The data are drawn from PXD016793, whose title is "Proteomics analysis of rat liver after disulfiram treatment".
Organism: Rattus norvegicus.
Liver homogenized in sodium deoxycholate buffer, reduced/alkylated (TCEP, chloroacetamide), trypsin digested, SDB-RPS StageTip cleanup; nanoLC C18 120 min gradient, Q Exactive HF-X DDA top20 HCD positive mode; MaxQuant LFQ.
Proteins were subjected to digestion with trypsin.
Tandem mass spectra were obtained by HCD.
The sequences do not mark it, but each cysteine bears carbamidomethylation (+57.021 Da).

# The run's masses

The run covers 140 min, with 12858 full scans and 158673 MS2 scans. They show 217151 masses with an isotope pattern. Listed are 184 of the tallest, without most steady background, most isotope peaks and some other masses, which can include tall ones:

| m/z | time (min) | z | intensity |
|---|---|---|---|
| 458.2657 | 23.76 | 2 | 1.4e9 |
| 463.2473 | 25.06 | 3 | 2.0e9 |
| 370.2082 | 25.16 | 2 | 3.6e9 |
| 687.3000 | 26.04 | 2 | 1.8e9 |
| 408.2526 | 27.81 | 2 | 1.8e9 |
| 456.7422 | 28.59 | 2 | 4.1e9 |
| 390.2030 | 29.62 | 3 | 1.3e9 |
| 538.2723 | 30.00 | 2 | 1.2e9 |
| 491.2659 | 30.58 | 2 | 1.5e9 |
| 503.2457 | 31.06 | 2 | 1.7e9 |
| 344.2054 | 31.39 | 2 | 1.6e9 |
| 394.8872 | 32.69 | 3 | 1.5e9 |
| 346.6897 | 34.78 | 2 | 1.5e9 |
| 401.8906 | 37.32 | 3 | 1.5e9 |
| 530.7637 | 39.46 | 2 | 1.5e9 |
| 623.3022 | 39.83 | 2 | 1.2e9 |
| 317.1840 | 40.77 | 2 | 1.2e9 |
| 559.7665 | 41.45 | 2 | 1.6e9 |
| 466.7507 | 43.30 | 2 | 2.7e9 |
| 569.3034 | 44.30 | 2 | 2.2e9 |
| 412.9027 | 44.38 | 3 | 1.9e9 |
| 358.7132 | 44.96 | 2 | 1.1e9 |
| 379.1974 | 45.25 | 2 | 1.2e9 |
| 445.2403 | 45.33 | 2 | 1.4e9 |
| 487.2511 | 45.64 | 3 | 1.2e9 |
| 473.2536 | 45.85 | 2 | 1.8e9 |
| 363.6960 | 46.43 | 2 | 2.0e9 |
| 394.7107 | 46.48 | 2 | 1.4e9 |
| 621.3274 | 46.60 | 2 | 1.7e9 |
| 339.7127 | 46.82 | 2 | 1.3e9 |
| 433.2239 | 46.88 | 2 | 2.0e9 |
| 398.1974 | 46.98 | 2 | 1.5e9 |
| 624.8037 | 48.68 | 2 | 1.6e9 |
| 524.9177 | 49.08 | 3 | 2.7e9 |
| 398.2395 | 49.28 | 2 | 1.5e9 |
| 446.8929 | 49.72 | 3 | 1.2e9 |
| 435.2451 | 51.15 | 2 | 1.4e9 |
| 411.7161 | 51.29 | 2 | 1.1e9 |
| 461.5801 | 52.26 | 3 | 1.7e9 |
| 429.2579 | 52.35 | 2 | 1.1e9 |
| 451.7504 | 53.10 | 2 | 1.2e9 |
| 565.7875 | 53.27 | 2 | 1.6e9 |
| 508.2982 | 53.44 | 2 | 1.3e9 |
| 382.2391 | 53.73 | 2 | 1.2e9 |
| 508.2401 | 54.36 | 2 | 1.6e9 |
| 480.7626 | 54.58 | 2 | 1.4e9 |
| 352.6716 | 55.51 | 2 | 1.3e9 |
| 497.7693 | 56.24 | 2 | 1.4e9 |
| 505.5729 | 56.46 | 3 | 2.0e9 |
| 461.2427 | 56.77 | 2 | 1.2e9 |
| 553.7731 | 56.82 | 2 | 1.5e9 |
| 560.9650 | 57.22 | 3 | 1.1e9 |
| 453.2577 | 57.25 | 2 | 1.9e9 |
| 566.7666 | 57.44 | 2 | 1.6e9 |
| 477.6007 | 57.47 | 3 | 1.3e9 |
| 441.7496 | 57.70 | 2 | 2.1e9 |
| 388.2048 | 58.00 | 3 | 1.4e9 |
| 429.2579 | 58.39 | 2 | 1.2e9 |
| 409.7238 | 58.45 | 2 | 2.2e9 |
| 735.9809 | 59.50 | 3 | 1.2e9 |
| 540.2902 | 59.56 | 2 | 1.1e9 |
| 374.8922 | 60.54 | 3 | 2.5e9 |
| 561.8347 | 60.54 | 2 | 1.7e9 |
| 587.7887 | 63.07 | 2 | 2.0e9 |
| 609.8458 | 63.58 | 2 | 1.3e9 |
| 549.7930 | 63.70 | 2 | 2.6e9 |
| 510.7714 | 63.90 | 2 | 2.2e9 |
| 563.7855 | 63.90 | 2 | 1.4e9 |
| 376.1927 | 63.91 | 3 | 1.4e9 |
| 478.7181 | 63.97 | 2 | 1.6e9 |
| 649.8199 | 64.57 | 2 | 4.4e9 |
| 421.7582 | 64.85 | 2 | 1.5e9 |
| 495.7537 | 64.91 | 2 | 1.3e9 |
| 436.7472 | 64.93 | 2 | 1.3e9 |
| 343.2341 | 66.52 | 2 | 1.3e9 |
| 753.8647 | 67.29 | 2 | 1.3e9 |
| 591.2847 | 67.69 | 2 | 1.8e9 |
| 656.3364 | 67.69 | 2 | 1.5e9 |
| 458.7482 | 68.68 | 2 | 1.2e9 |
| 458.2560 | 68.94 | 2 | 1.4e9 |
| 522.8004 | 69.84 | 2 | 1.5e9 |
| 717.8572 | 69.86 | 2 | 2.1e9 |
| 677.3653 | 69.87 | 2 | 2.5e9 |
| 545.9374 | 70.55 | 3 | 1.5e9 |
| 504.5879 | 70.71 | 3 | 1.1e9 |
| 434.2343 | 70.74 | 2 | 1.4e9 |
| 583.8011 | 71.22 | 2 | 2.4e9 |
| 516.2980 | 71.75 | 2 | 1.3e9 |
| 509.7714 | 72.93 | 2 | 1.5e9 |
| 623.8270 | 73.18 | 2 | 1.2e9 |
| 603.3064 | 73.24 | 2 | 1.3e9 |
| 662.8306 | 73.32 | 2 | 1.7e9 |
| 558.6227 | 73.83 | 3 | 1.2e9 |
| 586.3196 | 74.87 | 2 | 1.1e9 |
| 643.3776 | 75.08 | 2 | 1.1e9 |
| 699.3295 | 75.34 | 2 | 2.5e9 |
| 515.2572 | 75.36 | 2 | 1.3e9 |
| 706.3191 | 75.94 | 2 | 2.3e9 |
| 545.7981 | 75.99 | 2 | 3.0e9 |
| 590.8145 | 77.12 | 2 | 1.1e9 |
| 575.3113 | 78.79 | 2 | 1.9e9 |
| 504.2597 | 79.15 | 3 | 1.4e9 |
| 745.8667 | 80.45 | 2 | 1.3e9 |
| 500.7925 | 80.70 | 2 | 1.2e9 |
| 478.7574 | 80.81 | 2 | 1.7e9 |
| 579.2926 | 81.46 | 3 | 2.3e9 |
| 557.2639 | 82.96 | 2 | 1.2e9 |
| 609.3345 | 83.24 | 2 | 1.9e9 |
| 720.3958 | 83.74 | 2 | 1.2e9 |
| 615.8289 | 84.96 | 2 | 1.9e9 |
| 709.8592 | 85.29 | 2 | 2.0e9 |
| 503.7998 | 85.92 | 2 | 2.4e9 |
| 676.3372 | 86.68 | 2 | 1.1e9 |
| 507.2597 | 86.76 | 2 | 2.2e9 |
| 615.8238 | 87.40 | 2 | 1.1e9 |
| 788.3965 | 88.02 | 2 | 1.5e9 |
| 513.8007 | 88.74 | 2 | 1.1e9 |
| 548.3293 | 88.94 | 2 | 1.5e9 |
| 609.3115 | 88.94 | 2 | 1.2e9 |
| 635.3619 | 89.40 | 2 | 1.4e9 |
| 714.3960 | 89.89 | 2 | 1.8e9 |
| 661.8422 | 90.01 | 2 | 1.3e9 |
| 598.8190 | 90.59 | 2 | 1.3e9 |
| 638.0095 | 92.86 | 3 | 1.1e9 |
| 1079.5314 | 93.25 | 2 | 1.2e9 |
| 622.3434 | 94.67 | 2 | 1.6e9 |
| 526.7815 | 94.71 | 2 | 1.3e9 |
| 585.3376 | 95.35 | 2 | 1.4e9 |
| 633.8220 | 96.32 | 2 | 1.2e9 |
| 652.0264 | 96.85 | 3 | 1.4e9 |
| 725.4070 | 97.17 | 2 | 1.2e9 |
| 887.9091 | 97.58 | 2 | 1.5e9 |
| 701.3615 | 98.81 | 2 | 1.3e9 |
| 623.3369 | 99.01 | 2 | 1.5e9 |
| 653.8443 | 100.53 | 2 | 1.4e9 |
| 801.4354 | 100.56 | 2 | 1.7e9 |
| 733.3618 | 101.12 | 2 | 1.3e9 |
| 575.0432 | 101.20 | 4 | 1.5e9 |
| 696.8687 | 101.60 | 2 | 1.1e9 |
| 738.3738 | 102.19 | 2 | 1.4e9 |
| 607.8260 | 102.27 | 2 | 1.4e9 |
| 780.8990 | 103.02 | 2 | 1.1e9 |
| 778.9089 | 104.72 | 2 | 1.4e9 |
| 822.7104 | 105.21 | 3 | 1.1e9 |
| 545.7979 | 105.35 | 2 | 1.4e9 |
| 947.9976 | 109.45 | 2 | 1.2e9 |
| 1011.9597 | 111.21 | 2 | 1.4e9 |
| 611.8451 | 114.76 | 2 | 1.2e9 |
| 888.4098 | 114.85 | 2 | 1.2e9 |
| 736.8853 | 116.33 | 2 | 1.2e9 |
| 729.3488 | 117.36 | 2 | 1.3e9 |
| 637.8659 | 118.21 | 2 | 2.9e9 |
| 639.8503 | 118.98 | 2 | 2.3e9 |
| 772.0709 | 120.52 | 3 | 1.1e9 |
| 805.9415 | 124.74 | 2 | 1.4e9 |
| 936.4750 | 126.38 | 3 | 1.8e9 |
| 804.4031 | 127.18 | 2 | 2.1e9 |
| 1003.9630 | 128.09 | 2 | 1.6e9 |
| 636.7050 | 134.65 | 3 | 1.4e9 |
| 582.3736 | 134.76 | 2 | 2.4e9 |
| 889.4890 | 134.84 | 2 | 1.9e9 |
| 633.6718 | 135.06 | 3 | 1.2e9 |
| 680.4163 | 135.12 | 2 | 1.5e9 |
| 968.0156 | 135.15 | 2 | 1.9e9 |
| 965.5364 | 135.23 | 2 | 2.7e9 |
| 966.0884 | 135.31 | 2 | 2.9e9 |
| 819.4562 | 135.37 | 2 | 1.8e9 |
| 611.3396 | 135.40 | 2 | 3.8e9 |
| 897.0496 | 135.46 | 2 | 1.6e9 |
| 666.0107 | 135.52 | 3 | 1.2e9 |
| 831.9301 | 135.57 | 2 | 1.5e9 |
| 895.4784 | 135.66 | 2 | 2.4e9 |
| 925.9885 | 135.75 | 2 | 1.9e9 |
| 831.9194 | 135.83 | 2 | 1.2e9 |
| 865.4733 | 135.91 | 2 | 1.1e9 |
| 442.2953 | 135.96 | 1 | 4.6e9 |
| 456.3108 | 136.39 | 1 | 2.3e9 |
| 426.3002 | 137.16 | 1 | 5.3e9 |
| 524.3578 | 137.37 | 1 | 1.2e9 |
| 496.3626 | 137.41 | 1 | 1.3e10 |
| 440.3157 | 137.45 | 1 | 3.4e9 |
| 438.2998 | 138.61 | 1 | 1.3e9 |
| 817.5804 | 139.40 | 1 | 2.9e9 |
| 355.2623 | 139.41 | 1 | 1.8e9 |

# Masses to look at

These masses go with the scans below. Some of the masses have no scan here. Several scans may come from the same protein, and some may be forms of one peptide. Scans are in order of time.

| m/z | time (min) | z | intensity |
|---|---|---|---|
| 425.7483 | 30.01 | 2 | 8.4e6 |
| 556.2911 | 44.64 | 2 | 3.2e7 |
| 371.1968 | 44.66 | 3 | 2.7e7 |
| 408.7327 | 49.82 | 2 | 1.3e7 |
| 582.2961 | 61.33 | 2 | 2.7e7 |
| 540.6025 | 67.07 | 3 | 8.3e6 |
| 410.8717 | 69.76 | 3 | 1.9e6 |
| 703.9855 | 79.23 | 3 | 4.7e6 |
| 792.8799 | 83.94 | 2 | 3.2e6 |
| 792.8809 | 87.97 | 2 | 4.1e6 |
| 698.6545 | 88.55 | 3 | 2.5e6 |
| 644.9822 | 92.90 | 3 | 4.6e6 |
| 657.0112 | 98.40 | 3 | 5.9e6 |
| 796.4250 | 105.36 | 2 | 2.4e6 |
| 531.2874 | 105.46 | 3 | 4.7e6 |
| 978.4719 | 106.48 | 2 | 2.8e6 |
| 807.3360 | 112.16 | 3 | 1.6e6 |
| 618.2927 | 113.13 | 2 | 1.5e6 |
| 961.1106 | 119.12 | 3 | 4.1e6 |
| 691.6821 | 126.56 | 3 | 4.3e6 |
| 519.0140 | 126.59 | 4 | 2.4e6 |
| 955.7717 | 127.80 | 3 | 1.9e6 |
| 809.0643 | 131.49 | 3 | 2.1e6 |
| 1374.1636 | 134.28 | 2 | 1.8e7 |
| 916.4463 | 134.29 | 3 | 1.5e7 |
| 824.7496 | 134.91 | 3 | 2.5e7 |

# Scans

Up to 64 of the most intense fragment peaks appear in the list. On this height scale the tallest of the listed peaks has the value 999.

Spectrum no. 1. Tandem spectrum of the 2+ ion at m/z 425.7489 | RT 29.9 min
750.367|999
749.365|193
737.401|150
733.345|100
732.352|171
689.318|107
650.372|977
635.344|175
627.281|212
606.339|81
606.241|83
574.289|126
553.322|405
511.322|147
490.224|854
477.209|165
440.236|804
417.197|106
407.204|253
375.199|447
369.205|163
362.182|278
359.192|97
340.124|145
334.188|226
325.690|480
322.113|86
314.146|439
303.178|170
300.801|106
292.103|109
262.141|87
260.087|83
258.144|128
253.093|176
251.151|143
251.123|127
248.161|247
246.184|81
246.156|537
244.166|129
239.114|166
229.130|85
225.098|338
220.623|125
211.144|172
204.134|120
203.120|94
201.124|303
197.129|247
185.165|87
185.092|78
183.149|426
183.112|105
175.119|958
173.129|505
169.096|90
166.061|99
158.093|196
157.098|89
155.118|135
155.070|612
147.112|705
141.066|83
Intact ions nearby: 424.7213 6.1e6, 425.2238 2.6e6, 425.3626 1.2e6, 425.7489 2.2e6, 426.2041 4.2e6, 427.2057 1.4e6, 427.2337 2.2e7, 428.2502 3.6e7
Annotation:
y1 +R 175.119
y2 +Q 303.178
y3 +H 440.236
y4 +L 553.322
y5 +P 650.372
y5 2+ 325.690
y6 +S 737.401
y6 2+ 369.205
b2 +LS 201.124
y1-NH3 158.093
b2-H2O 183.112
a2 173.129
Best match: LSPLHQR, confident, 99%

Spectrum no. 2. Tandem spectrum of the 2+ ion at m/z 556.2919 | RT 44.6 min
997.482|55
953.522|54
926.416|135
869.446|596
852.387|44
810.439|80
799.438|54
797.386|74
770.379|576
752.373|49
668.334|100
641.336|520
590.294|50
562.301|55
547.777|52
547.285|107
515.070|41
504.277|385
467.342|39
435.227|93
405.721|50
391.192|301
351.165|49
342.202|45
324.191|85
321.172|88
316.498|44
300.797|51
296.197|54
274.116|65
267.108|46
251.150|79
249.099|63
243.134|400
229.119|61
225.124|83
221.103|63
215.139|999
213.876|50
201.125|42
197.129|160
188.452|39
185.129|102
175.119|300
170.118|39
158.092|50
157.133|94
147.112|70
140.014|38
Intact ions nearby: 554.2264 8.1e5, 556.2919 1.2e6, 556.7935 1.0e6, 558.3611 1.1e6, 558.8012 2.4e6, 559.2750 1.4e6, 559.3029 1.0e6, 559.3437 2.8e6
Annotation:
y1 +R 175.119
y3 +SE 391.192
y4 +L 504.277
y5 +H 641.336
y5 2+ 321.172
y6 +E 770.379
y7 +V 869.446
y7 2+ 435.227
b2 +EI 243.134
b3 +V 342.202
y1-NH3 158.092
y6-H2O 752.373
b2-H2O 225.124
b3-H2O 324.191
b5-H2O 590.294
a2 215.139
prec-H2O 2+ 547.285
prec-NH3 2+ 547.777
int(LS) 201.125
int(VE) 229.119
int(EH-H2O) 249.099
int(HL) 251.150
int(EH) 267.108
Best match: EIVEHLSER, confident, 99%

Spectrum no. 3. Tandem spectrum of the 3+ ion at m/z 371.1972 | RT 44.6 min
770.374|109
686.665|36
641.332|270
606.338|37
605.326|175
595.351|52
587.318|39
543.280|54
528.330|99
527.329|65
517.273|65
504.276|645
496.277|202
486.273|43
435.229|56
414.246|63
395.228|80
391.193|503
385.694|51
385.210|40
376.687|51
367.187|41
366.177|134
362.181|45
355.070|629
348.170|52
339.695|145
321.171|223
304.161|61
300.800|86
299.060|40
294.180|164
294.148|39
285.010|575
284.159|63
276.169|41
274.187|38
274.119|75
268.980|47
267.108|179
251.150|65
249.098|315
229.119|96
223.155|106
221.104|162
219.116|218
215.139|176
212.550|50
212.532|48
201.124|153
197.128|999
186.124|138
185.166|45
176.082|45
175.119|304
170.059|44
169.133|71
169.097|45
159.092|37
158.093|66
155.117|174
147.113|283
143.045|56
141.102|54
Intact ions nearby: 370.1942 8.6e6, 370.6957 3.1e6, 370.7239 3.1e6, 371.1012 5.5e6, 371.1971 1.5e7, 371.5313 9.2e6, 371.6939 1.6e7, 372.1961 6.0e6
The same neutral mass as scan 2, in a different charge state and at about the same time. Recurring here: that scan's y1, y3, y4, y5, y5 2+, y6 and y7 2+.
Annotation:
y1 +R 175.119
y2 +E 304.161
y3 +S 391.193
y4 +L 504.276
y5 +H 641.332
y5 2+ 321.171
y6 +E 770.374
y6 2+ 385.694
y7 2+ +V 435.229
y1-NH3 158.093
y4-H2O 486.273
y6-H2O 2+ 376.687
a2 215.139
int(VEH) 366.177
Best match: EIVEHLSER, confident, 99%

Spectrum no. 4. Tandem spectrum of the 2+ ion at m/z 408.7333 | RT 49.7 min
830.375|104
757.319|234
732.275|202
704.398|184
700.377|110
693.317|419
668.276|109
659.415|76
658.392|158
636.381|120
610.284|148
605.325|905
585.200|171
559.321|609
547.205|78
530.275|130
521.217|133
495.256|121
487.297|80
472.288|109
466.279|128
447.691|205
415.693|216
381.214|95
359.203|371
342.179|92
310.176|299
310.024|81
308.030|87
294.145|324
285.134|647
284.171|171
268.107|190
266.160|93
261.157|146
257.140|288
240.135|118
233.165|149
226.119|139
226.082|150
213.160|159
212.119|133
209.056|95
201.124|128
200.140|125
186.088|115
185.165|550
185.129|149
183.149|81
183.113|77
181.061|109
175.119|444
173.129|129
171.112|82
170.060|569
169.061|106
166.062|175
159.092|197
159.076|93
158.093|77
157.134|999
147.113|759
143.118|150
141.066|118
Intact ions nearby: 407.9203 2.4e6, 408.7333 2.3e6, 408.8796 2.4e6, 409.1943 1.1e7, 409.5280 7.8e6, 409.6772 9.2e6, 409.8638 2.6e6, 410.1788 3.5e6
Annotation:
y1 +R 175.119
y3 +PS 359.203
y4 +L 472.288
y5 +S 559.321
y6 +V 658.392
b2 +GT 159.076
y1-NH3 158.093
y3-NH3 342.179
b2-H2O 141.066
b3-H2O 240.135
Best match: GTVSLPSR, confident, 99%
Looks chimeric with: ALFHM[Oxidation]DNAYK (3+), giving y1 147.113, b2 185.129, y2 310.176, y3 381.214, y4 495.256, y5 610.284, y6 757.319

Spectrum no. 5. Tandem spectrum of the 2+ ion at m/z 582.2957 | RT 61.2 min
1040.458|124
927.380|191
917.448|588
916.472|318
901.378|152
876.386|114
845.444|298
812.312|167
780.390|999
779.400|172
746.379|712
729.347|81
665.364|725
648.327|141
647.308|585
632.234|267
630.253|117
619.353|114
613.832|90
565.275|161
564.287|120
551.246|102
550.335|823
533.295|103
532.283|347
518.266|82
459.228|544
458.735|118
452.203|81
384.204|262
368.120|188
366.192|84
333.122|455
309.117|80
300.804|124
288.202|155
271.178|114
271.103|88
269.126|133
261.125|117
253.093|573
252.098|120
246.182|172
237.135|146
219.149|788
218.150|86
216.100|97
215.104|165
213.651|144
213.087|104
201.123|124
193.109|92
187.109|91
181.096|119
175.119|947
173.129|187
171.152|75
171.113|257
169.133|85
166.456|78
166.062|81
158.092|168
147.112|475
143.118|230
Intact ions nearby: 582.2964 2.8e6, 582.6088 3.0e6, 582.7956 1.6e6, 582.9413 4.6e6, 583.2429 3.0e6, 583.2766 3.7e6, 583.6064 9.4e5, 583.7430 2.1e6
Annotation: none made
Best match: unknown

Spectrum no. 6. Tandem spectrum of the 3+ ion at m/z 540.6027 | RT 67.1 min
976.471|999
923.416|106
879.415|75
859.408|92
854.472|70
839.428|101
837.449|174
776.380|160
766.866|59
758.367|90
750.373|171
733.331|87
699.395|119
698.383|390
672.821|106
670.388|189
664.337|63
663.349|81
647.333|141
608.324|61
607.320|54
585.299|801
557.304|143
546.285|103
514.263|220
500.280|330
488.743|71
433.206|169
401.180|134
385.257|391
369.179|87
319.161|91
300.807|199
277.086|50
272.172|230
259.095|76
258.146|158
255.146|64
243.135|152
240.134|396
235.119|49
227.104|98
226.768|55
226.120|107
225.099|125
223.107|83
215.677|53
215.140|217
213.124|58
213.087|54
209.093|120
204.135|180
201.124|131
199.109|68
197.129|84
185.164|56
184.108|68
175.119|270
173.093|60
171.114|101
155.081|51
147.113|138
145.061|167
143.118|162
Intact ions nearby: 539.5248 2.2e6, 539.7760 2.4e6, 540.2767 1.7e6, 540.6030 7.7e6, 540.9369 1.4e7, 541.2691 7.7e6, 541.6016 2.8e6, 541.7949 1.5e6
Annotation:
y1 +R 175.119
y2 +P 272.172
y3 +I 385.257
y4 +D 500.280
y5 +Y 663.349
y6 +S 750.373
y7 +E 879.415
y8 +P 976.471
y8 2+ 488.743
b2 +SG 145.061
b3 +L 258.146
y2-NH3 255.146
y11-H2O 2+ 672.821
y13-NH3 2+ 758.367
b3-H2O 240.134
b4-H2O 369.179
Best match: SGLEEKPESYDIPR, confident, 99%

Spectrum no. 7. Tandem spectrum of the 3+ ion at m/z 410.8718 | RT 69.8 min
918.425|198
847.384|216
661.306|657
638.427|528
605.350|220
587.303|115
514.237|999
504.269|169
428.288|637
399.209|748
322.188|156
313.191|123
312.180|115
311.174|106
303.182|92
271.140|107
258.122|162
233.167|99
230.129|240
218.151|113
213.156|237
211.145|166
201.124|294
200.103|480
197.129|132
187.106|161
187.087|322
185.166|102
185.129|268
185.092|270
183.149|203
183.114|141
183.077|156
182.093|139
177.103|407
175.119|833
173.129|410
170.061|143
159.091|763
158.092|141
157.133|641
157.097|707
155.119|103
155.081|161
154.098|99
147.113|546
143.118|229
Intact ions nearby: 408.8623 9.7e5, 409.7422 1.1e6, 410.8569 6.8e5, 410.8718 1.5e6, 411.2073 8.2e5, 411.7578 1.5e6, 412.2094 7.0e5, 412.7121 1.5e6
Annotation:
y1 +R 175.119
y2 +H 312.180
y3 +S 399.209
y4 +N[Deamidated] 514.237
y5 +F 661.306
y6 +W 847.384
y7 +A 918.425
b2 +LA 185.129
b3 +Q 313.191
y1-NH3 158.092
a2 157.133
int(AQ) 200.103
int(AW-CO) 230.129
int(AW) 258.122
int(AQA) 271.140
imm. W 159.091
Best match: LAQAWFN[Deamidated]SHR, confident, 99%

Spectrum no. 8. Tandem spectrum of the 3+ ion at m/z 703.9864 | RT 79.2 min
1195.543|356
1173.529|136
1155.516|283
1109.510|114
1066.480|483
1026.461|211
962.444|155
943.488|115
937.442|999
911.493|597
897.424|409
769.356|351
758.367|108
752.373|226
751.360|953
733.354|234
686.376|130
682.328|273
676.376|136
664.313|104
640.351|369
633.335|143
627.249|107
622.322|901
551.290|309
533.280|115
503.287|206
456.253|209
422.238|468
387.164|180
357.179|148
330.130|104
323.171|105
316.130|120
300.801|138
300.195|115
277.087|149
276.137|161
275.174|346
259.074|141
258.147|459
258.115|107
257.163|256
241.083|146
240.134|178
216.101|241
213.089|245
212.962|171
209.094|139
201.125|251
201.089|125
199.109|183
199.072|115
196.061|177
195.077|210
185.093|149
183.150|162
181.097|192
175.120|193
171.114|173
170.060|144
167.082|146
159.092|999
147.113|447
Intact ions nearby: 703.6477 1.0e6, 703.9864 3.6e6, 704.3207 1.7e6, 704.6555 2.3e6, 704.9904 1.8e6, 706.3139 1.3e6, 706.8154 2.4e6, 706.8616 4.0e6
Annotation:
y1 +K 147.113
y2 +Q 275.174
y3 +F 422.238
y4 +E 551.290
y5 +A 622.322
y6 +E 751.360
y7 +W 937.442
y8 +E 1066.480
y9 +E 1195.543
b2 +EM[Oxidation] 277.087
b10 1173.529
y2-H2O 257.163
y2-NH3 258.147
y4-H2O 533.280
y6-H2O 733.354
b2-CH4SO 213.089
b2-H2O 259.074
b3-H2O 387.164
b6-H2O 682.328
b7-H2O 769.356
b8-H2O 897.424
b9-H2O 1026.461
b10-CH4SO 1109.510
b10-H2O 1155.516
int(PT-CO) 171.114
int(PT-H2O) 181.097
int(PT) 199.109
int(EA) 201.089
int(SQ) 216.101
int(M[Oxidation]K) 276.137
int(EW) 316.130
int(EAE) 330.130
imm. W 159.092
Best match: EM[Oxidation]KPPTSQEEWEAEFQK, confident, 99%

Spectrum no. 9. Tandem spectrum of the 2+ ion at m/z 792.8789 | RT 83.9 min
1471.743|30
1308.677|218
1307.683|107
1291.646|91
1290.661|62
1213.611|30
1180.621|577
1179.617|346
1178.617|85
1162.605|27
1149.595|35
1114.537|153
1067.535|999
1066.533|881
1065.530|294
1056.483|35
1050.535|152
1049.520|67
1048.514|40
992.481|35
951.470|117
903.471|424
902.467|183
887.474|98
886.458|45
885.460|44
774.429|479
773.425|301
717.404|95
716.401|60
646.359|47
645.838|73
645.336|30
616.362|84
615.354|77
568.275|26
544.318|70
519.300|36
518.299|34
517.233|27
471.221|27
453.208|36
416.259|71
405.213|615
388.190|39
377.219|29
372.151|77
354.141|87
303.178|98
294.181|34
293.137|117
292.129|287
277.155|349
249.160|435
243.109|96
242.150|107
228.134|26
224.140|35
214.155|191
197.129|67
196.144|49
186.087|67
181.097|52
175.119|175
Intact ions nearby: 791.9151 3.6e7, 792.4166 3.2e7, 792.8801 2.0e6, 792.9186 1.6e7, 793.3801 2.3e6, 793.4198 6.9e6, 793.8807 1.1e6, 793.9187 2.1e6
Annotation:
y1 +R 175.119
y9 951.470
y10 +Y 1114.537
y11 +V 1213.611
b4 372.151
b5 +V 471.221
y9-CH4SO 887.474
y10-CH4SO 1050.535
b4-H2O 354.141
b5-H2O 453.208
Best match: EGGQVYGTM[Oxidation]GGMLIR, possible, 60%; EGGQVYGTMGGM[Oxidation]LIR, unlikely, 30%
The site of the modification is ambiguous.
Looks chimeric with: IYQIYEGTAQIQR (2+), giving b2 277.155, y2 303.178, b3 405.213, y3 416.259, b4 518.299, y4 544.318, y5 615.354, y6 716.401, y7 773.425, y8 902.467, y9 1065.530, y10 1178.617

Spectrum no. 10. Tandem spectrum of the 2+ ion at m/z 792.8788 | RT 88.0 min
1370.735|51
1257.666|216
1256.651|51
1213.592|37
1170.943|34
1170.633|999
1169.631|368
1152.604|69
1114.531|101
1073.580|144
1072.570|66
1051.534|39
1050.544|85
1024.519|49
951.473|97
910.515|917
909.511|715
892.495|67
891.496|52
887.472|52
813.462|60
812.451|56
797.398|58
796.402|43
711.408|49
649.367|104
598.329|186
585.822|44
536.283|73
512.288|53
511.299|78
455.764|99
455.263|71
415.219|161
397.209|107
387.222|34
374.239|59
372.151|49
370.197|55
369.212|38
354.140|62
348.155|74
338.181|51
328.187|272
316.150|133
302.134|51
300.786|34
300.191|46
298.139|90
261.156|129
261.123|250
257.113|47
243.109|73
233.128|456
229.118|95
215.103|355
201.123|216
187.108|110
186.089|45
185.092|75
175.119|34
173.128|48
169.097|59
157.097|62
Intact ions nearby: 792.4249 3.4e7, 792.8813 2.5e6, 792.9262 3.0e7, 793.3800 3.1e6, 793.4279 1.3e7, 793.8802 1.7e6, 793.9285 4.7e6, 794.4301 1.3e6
Annotation:
y1 +R 175.119
y7 2+ 397.209
y9 +GT 951.473
y10 +Y 1114.531
y11 +V 1213.592
b4 372.151
y9-CH4SO 887.472
y10-CH4SO 1050.544
b4-H2O 354.140
Best match: EGGQVYGTM[Oxidation]GGMLIR, possible, 60%; EGGQVYGTMGGM[Oxidation]LIR, unlikely, 30%
The site of the modification is ambiguous.
Looks chimeric with: VDLSPYPTISHINK (2+), giving b2 215.103, y2 261.156, b3 328.187, y3 374.239, b4 415.219, y4 511.299, y5 598.329, y6 711.408, y8 909.511, y9 1072.570, y10 1169.631

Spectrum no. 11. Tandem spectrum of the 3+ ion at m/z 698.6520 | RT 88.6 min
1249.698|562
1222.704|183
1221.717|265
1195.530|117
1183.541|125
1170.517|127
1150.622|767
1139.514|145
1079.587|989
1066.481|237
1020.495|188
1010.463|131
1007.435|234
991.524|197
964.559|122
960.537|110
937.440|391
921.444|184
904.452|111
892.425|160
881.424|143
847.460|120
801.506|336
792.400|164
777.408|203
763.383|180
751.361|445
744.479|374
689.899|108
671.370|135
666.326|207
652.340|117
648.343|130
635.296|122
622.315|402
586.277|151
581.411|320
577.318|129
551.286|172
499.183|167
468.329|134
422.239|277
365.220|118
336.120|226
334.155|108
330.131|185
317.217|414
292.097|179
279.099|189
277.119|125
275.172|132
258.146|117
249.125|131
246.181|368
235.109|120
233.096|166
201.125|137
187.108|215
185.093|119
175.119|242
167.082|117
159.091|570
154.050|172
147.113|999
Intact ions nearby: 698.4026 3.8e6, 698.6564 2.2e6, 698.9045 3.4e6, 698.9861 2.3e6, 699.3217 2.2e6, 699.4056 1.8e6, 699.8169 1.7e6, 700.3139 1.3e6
Compared with scan 8, the neutral mass is about 16.00 Da lighter. Shared peaks include scan 8's y2, y3, y4, y5, y6, y7, y8 and y9.
Annotation:
y1 +K 147.113
y2 +Q 275.172
y3 +F 422.239
y4 +E 551.286
y5 +A 622.315
y6 +E 751.361
y7 +W 937.440
y8 +E 1066.481
y9 +E 1195.530
y2-NH3 258.146
b4-NH3 2+ 235.109
b6-H2O 666.326
b6-NH3 2+ 334.155
b8-H2O 881.424
b9-H2O 1010.463
a2 233.096
int(EAE) 330.131
imm. W 159.091
Best match: EMKPPTSQEEWEAEFQK, confident, 99%
Looks chimeric with: RIVVLYGYDAVK (2+), giving y2 246.181, y3 317.217, b4 468.329, b5 581.411, b6 744.479, b8 964.559, b9 1079.587, b10 1150.622, b11 1249.698

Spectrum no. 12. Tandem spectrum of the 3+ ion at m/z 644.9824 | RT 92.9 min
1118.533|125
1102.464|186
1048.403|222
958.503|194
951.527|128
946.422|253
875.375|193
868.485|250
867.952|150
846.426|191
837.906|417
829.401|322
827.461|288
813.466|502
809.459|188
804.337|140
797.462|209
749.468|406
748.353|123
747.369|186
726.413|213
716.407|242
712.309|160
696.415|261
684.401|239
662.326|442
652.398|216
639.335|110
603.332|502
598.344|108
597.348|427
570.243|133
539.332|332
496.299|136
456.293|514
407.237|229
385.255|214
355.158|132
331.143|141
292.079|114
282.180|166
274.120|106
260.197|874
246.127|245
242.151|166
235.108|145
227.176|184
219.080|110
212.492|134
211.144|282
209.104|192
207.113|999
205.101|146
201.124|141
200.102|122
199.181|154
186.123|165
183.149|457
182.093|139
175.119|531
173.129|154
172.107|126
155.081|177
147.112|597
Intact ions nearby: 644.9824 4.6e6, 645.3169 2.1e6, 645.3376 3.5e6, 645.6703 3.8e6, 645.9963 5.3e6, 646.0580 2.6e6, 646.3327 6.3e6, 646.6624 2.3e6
Annotation:
y1 +R 175.119
y3 +PL 385.255
y4 +A 456.293
y5 +M[Oxidation] 603.332
y6 +L 716.407
y7 +P 813.466
y7 2+ 407.237
b2 +SF 235.108
b7 804.337
b8 +A 875.375
b9 +A 946.422
y5-CH4SO 539.332
y7-CH4SO 749.468
b3-H2O 274.120
b11-H2O 1102.464
a2 207.113
int(APL) 282.180
Best match: SFGNNHFAASSPLM[Oxidation]APLR, confident, 99%

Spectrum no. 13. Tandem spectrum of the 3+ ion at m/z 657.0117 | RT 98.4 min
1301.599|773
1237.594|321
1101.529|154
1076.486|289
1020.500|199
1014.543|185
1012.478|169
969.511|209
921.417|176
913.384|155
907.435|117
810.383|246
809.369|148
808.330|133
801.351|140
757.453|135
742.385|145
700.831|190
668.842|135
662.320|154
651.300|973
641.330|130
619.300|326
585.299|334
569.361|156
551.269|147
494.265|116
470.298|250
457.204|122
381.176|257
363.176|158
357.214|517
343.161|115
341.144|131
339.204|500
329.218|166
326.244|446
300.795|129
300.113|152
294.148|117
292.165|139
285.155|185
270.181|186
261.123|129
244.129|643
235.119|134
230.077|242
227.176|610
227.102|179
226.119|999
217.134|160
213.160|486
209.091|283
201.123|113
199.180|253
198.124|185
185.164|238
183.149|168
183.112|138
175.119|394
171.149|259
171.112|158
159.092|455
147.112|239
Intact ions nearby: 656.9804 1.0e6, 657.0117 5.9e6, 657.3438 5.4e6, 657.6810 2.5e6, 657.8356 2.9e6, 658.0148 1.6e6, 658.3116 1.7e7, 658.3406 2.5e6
Annotation:
y1 +K 147.112
y2 +M[Oxidation] 294.148
y3 +S 381.176
y4 +L 494.265
y9 1076.486
y11 +PQ 1301.599
y11 2+ 651.300
y12 2+ +V 700.831
b2 +DK 244.129
b3 +L 357.214
b4 +L 470.298
b5 +V 569.361
y9-CH4SO 1012.478
y11-CH4SO 1237.594
y11-CH4SO 2+ 619.300
b2-H2O 226.119
b2-NH3 227.102
b3-H2O 339.204
a3 329.218
int(LS-H2O) 183.112
int(LV-CO) 185.164
int(LL-CO) 199.180
int(LS) 201.123
int(LV) 213.160
int(LL) 227.176
int(LLV) 326.244
int(PQD) 341.144
imm. W 159.092
Best match: DKLLVVPQDGSHWLSM[Oxidation]K, confident, 99%

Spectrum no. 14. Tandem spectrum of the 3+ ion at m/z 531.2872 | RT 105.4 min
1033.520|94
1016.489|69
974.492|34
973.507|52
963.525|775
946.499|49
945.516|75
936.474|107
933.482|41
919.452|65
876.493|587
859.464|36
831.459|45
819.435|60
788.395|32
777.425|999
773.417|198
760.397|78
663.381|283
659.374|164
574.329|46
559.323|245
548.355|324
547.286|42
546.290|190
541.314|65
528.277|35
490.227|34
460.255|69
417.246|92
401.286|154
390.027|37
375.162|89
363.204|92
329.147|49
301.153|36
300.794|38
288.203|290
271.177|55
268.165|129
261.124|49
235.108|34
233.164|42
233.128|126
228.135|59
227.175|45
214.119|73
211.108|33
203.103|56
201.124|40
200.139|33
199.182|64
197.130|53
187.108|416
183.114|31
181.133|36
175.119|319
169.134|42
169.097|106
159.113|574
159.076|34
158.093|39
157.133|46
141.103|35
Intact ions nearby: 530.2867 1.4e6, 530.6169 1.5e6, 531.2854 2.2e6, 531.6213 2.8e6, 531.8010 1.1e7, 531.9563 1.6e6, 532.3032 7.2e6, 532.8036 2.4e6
Annotation:
y1 +R 175.119
y2 +L 288.203
y3 +E 417.246
y4 +E 546.290
y5 +L 659.374
y6 +N 773.417
y7 +Y 936.474
y8 +P 1033.520
b3 +KSF 363.204
b4 +P 460.255
b5 +V 559.323
b7 +PY 819.435
b8 +N 933.482
y1-NH3 158.093
y2-NH3 271.177
y4-H2O 528.277
y7-NH3 919.452
y8-NH3 1016.489
b5-H2O 541.314
Best match: KSFPVPYNLEELR, confident, 99%
Looks chimeric with: VSVNDFIIR (2+), giving b2 187.108, y3 401.286, y4 548.355, y5 663.381, y6 777.425, y7 876.493, y8 963.525

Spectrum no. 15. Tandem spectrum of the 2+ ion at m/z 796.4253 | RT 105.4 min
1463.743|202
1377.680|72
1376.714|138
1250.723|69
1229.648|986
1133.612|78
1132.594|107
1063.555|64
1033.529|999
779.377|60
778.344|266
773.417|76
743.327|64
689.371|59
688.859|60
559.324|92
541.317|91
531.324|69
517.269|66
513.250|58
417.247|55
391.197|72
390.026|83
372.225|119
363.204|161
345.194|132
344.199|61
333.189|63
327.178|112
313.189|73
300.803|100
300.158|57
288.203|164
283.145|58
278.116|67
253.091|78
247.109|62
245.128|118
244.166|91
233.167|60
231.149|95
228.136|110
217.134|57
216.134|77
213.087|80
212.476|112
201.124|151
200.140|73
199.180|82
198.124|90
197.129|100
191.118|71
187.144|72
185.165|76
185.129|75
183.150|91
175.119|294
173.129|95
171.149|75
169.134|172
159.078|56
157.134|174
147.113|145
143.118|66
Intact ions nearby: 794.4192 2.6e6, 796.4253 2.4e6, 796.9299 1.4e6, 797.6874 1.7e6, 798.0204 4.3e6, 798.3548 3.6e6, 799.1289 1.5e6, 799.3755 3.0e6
The same neutral mass as scan 14, at another charge and at about the same time. Recurring here: that scan's b3, b5, y1, y2, y3, y6 and y8.
Annotation:
y1 +R 175.119
y2 +L 288.203
y3 +E 417.247
y6 +NLE 773.417
y8 +PY 1033.529
y8 2+ 517.269
y9 +V 1132.594
y10 +P 1229.648
y11 +F 1376.714
y11 2+ 688.859
y12 +S 1463.743
b2 +KS 216.134
b3 +F 363.204
b5 +PV 559.324
b2-H2O 198.124
b3-H2O 345.194
b5-H2O 541.317
int(PV-CO) 169.134
int(PV) 197.129
int(NL-CO) 200.140
int(FP-CO) 217.134
int(NL) 228.136
int(FP) 245.128
int(YN) 278.116
int(FPV) 344.199
int(YNL) 391.197
Best match: KSFPVPYNLEELR, confident, 99%

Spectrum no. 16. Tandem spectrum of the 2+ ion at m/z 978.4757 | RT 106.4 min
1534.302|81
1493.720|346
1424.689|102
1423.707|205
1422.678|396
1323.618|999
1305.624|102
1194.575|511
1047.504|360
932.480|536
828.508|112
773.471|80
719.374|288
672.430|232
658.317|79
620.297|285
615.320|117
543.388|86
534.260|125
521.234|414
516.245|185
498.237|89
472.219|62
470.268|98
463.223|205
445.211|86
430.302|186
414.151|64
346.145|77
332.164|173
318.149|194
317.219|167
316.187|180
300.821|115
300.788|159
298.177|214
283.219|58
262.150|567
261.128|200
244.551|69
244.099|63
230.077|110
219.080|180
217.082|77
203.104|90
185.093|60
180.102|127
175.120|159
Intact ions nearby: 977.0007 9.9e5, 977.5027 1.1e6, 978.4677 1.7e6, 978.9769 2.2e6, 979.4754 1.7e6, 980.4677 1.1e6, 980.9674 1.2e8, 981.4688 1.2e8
Annotation:
y1 +R 175.120
y2 +S 262.150
y5 +GSD 521.234
y6 +V 620.297
y7 +V 719.374
y10 +GGV 932.480
y11 +D 1047.504
y12 +F 1194.575
y13 +E 1323.618
y14 +V 1422.678
y15 +A 1493.720
b2 +TT 203.104
b3 +I 316.187
b4 +M[Oxidation] 463.223
b5 +A 534.260
y13-H2O 1305.624
b2-H2O 185.093
b3-H2O 298.177
b4-H2O 445.211
b5-H2O 516.245
b6-H2O 615.320
int(M[Oxidation]A) 219.080
int(DGG) 230.077
int(IM[Oxidation]) 261.128
int(M[Oxidation]AV) 318.149
int(IM[Oxidation]A) 332.164
Best match: TTIM[Oxidation]AVEFDGGVVVGSDSR, confident, 99%

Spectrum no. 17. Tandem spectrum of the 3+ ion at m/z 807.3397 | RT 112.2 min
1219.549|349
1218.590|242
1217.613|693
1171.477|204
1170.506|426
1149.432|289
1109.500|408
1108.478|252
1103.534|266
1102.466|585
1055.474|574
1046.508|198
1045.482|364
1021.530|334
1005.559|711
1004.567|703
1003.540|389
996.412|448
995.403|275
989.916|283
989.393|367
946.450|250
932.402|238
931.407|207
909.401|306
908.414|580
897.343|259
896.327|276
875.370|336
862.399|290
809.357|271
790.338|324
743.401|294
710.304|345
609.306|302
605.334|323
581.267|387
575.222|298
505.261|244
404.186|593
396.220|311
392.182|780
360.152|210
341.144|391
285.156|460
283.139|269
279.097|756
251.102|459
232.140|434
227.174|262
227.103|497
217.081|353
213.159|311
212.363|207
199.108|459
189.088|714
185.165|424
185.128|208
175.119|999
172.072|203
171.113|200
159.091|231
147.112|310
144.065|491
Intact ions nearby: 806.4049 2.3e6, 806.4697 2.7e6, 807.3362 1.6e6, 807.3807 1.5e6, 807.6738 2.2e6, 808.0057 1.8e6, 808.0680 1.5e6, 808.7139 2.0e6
Annotation:
y1 +R 175.119
y4 +NYE 581.267
y5 +E 710.304
y6 2+ +P 404.186
y7 +T 908.414
y8 +F 1055.474
y9 +D 1170.506
y14 2+ 875.370
y15 2+ +N 932.402
y18 2+ +PEN 1102.466
b2 +DT 217.081
y6-NH3 790.338
a2 189.088
int(PEN) 341.144
Best match: DTPENNPDTPFDFTPENYER and a sodium ion in place of a proton (+21.982 Da), position not fixed by the fragments, probable, 90%

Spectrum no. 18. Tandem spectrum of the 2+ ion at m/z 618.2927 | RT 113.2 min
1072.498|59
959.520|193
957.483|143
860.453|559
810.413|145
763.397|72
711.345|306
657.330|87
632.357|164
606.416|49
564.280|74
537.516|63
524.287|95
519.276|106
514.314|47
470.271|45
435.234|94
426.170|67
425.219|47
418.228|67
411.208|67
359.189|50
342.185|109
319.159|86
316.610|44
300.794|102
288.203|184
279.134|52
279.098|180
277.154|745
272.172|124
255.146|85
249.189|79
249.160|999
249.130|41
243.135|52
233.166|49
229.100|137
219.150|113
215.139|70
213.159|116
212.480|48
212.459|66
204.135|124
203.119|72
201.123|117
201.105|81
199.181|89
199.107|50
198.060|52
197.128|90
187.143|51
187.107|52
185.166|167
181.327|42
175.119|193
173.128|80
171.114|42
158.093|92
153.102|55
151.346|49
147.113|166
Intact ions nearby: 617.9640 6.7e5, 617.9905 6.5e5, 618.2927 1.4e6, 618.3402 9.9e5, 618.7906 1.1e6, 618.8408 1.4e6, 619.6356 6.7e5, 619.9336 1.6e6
Annotation:
y1 +R 175.119
y2 +P 272.172
y3 +Y 435.234
y4 +E 564.280
y5 +F 711.345
y6 +V 810.413
y7 +F 957.483
y8 +D 1072.498
b2 +YD 279.098
b3 +F 426.170
y1-NH3 158.093
y2-NH3 255.146
Best match: YDFVFEYPR, confident, 99%

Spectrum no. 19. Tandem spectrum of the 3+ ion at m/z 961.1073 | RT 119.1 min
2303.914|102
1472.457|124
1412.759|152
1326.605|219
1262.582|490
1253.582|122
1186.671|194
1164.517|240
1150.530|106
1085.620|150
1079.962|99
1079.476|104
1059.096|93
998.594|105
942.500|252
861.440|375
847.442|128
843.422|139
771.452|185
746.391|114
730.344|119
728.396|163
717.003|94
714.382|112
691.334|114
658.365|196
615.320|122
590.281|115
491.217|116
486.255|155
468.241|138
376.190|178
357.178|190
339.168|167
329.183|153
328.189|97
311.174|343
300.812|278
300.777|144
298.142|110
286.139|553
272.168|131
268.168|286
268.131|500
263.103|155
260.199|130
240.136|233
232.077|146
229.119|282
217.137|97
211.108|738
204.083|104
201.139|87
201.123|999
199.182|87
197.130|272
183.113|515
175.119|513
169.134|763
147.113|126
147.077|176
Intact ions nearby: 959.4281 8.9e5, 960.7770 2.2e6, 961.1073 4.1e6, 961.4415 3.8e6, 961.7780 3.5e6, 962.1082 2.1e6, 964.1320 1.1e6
Annotation:
y1 +R 175.119
y2 +P 272.168
y5 +ICL 658.365
y6 +L 771.452
y9 +GGL 998.594
y10 +S 1085.620
y11 +T 1186.671
y13 +PE 1412.759
b2 +AC 232.077
a2 204.083
Best match: ACGNM[Oxidation]FGLM[Oxidation]HGTCPETSGGLLICLPR, probable, 90%

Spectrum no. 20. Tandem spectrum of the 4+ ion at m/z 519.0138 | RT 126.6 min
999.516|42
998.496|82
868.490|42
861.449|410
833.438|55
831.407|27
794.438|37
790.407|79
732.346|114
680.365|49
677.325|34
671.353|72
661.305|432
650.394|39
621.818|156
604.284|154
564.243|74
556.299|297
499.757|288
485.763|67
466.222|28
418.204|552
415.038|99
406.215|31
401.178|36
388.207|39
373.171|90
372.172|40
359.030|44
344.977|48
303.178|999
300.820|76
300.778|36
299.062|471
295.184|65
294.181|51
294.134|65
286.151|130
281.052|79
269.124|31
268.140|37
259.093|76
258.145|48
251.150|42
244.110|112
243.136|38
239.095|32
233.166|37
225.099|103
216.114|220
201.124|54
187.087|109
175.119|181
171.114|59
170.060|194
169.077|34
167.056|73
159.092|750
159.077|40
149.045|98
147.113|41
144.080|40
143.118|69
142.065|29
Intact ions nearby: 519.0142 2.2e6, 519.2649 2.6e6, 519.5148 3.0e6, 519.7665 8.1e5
Annotation:
y1 +R 175.119
y2 +Q 303.178
y3 +D 418.204
y4 +W 604.284
y5 +G 661.305
y6 +A 732.346
y7 +V 831.407
b4 564.243
b5 +L 677.325
b6 +L 790.407
b7 +A 861.449
b8 +H 998.496
b8 2+ 499.757
b9 2+ +L 556.299
b10 2+ +M 621.818
b11 2+ +V 671.353
y2-NH3 286.151
y3-NH3 401.178
y4-NH3 2+ 294.134
int(VA-CO) 143.118
int(VA) 171.114
int(GW-CO) 216.114
int(GW) 244.110
int(HL) 251.150
imm. W 159.092
Best match: YREDLLAHLMVAGWDQR, confident, 99%

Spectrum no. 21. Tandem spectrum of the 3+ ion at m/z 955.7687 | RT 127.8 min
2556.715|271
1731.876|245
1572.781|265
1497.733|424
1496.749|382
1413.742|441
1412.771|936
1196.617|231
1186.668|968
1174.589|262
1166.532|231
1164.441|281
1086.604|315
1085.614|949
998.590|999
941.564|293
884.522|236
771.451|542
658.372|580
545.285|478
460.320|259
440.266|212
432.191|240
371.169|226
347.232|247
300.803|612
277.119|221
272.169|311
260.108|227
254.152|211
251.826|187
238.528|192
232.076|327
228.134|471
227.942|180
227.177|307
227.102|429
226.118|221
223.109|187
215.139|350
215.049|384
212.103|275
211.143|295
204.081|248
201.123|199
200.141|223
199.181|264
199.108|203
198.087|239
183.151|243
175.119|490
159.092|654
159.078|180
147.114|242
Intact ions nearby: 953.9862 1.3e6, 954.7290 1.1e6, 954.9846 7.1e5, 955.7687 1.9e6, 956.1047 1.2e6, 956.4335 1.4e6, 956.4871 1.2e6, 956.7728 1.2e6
Against scan 19, the neutral mass is about 16.02 Da lighter. Recurring here: that scan's y1, y2, y5, y6, y9, y10, y11 and y13.
Annotation:
y1 +R 175.119
y2 +P 272.169
y4 +CL 545.285
y5 +I 658.372
y6 +L 771.451
y7 +L 884.522
y8 +G 941.564
y9 +G 998.590
y10 +S 1085.614
y11 +T 1186.668
y13 +PE 1412.771
y14 +C 1572.781
b2 +AC 232.076
a2 204.081
int(GGL) 228.134
Best match: ACGNM[Oxidation]FGLMHGTCPETSGGLLICLPR, possible, 55%; ACGNMFGLM[Oxidation]HGTCPETSGGLLICLPR, possible, 45%
The site of the modification is ambiguous.

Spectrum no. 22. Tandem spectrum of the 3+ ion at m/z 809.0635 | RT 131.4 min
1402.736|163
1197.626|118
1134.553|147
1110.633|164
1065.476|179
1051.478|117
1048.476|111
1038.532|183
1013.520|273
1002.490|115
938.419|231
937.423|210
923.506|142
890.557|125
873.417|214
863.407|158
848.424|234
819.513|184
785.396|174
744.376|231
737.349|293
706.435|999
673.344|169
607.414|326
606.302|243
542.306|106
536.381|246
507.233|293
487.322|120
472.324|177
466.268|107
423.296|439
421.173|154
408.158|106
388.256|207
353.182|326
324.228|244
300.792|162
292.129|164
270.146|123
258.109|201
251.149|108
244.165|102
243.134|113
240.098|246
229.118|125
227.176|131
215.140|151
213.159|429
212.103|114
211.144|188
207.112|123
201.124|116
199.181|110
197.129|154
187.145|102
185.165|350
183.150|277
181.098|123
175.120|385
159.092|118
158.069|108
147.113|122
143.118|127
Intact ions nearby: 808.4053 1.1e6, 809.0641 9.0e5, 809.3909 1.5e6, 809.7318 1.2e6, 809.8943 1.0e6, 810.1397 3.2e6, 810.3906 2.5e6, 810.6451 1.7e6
Annotation:
y1 +R 175.120
y4 +NM[Oxidation]A 507.233
y5 +V 606.302
y6 +M 737.349
y8 +EA 937.423
y9 +Q 1065.476
b2 +LV 213.159
b7 785.396
b9 +VE 1013.520
b11 +LA 1197.626
y5-CH4SO 542.306
y6-CH4SO 673.344
y7-CH4SO 744.376
y9-NH3 1048.476
a2 185.165
int(YQE) 421.173
y8 13C 938.419
Best match: LVVTQEDVELAYQEAMVNM[Oxidation]AR, confident, 99%

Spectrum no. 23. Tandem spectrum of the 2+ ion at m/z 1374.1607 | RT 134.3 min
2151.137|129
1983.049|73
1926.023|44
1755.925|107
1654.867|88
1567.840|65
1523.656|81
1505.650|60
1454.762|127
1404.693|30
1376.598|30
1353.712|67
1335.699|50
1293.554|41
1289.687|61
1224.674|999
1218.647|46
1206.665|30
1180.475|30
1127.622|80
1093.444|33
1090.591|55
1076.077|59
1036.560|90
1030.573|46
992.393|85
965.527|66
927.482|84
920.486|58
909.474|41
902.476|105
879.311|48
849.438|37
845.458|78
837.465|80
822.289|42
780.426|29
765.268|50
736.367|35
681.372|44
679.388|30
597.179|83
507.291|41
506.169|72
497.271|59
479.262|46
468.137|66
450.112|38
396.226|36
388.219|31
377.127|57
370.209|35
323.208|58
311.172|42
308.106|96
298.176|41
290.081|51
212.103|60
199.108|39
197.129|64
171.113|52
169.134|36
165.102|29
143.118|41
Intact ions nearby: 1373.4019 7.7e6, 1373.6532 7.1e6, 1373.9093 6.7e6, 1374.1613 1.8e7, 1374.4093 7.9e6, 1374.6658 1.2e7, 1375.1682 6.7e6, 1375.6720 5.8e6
Annotation:
y4 388.219
y9 845.458
y10 +G 902.476
y11 +K 1030.573
y12 +P 1127.622
y13 +P 1224.674
y14 +E 1353.712
y15 +T 1454.762
y16 +L 1567.840
y17 +S 1654.867
y18 +T 1755.925
y20 +GL 1926.023
y21 +G 1983.049
y23 +PA 2151.137
y23 2+ 1076.077
b2 +FC 308.106
b3 +C 468.137
b4 +E 597.179
b6 +PA 765.268
b7 +G 822.289
b8 +G 879.311
b9 +L 992.393
b10 +T 1093.444
b11 +S 1180.475
b12 +L 1293.554
b14 +TE 1523.656
y2-H2O 171.113
y4-H2O 370.209
y14-H2O 1335.699
b13-H2O 1376.598
b14-H2O 1505.650
int(GPG) 212.103
int(CE) 290.081
int(PPK) 323.208
int(PAGGL) 396.226
int(CCE) 450.112
int(PAGGLT) 497.271
Best match: FCCEPAGGLTSLTEPPKGPGFGVQAGL, confident, 99%

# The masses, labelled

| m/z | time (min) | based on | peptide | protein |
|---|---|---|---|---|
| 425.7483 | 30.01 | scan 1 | LSPLHQR | Psmb9 |
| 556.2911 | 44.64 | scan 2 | EIVEHLSER | Ugt1a6 |
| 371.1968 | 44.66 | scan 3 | EIVEHLSER | Ugt1a6 |
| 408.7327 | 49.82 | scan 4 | GTVSLPSR | Cox15 |
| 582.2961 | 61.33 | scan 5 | unknown | - |
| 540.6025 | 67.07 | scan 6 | SGLEEKPESYDIPR | Cox15 |
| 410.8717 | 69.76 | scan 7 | LAQAWFN[Deamidated]SHR | Ccdc47 |
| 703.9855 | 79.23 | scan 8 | EM[Oxidation]KPPTSQEEWEAEFQK | Cox15 |
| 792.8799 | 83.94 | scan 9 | EGGQVYGTM[Oxidation]GGMLIR (site uncertain) | Psmb9 |
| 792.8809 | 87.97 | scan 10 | EGGQVYGTM[Oxidation]GGMLIR (site uncertain) | Psmb9 |
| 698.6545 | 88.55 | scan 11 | EMKPPTSQEEWEAEFQK | Cox15 |
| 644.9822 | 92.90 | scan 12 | SFGNNHFAASSPLM[Oxidation]APLR | Ugt1a6 |
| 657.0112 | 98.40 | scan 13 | DKLLVVPQDGSHWLSM[Oxidation]K | Ugt1a6 |
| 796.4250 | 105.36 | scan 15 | KSFPVPYNLEELR | Ugt1a6 |
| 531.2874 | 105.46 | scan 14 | KSFPVPYNLEELR | Ugt1a6 |
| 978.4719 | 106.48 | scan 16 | TTIM[Oxidation]AVEFDGGVVVGSDSR | Psmb9 |
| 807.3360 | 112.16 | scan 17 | DTPENNPDTPFDFTPENYER plus a sodium ion in place of a proton (+21.982 Da), site not determined | Ndufv2 |
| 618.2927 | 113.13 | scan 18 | YDFVFEYPR | Ugt1a6 |
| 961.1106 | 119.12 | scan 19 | ACGNM[Oxidation]FGLM[Oxidation]HGTCPETSGGLLICLPR | Sephs1 |
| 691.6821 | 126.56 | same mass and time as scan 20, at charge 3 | YREDLLAHLMVAGWDQR | a variant or close relative of Psmb9 |
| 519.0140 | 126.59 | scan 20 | YREDLLAHLMVAGWDQR | a variant or close relative of Psmb9 |
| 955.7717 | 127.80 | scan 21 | ACGNM[Oxidation]FGLMHGTCPETSGGLLICLPR (site uncertain) | Sephs1 |
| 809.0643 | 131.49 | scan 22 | LVVTQEDVELAYQEAMVNM[Oxidation]AR | Sephs1 |
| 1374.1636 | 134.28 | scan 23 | FCCEPAGGLTSLTEPPKGPGFGVQAGL | Ndufv2 |
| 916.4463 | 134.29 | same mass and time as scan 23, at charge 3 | FCCEPAGGLTSLTEPPKGPGFGVQAGL | Ndufv2 |
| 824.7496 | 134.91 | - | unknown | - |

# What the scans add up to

- Scans 1, 9, 10, 16 and 20: 4 peptides of Proteasome subunit beta type-9 (Psmb9, P28077) or of its close relatives.
- Scans 2, 3, 12, 13, 14, 15 and 18: 5 peptides of UDP-glucuronosyltransferase 1A6 (Ugt1a6, P08430). These scans cover residues 26-51, 75-87, 92-109 and 254-262 of its 529 residues.
- Scans 4, 6, 8 and 11: 3 peptides of COX15 homolog, cytochrome c oxidase assembly protein (Yeast), isoform CRA_a (Cox15, A6JHD6). These scans cover residues 60-67, 111-127 and 208-221 of its 414 residues.
- Scans 17 and 23: 2 peptides of NADH dehydrogenase [ubiquinone] flavoprotein 2, mitochondrial (Ndufv2, P19234). These scans cover residues 42-61 and 222-248 of its 248 residues.
- Scans 19, 21 and 22: 2 peptides of Selenide, water dikinase 1 (Sephs1, A6JLZ9). These scans cover residues 226-246 and 305-330 of its 392 residues.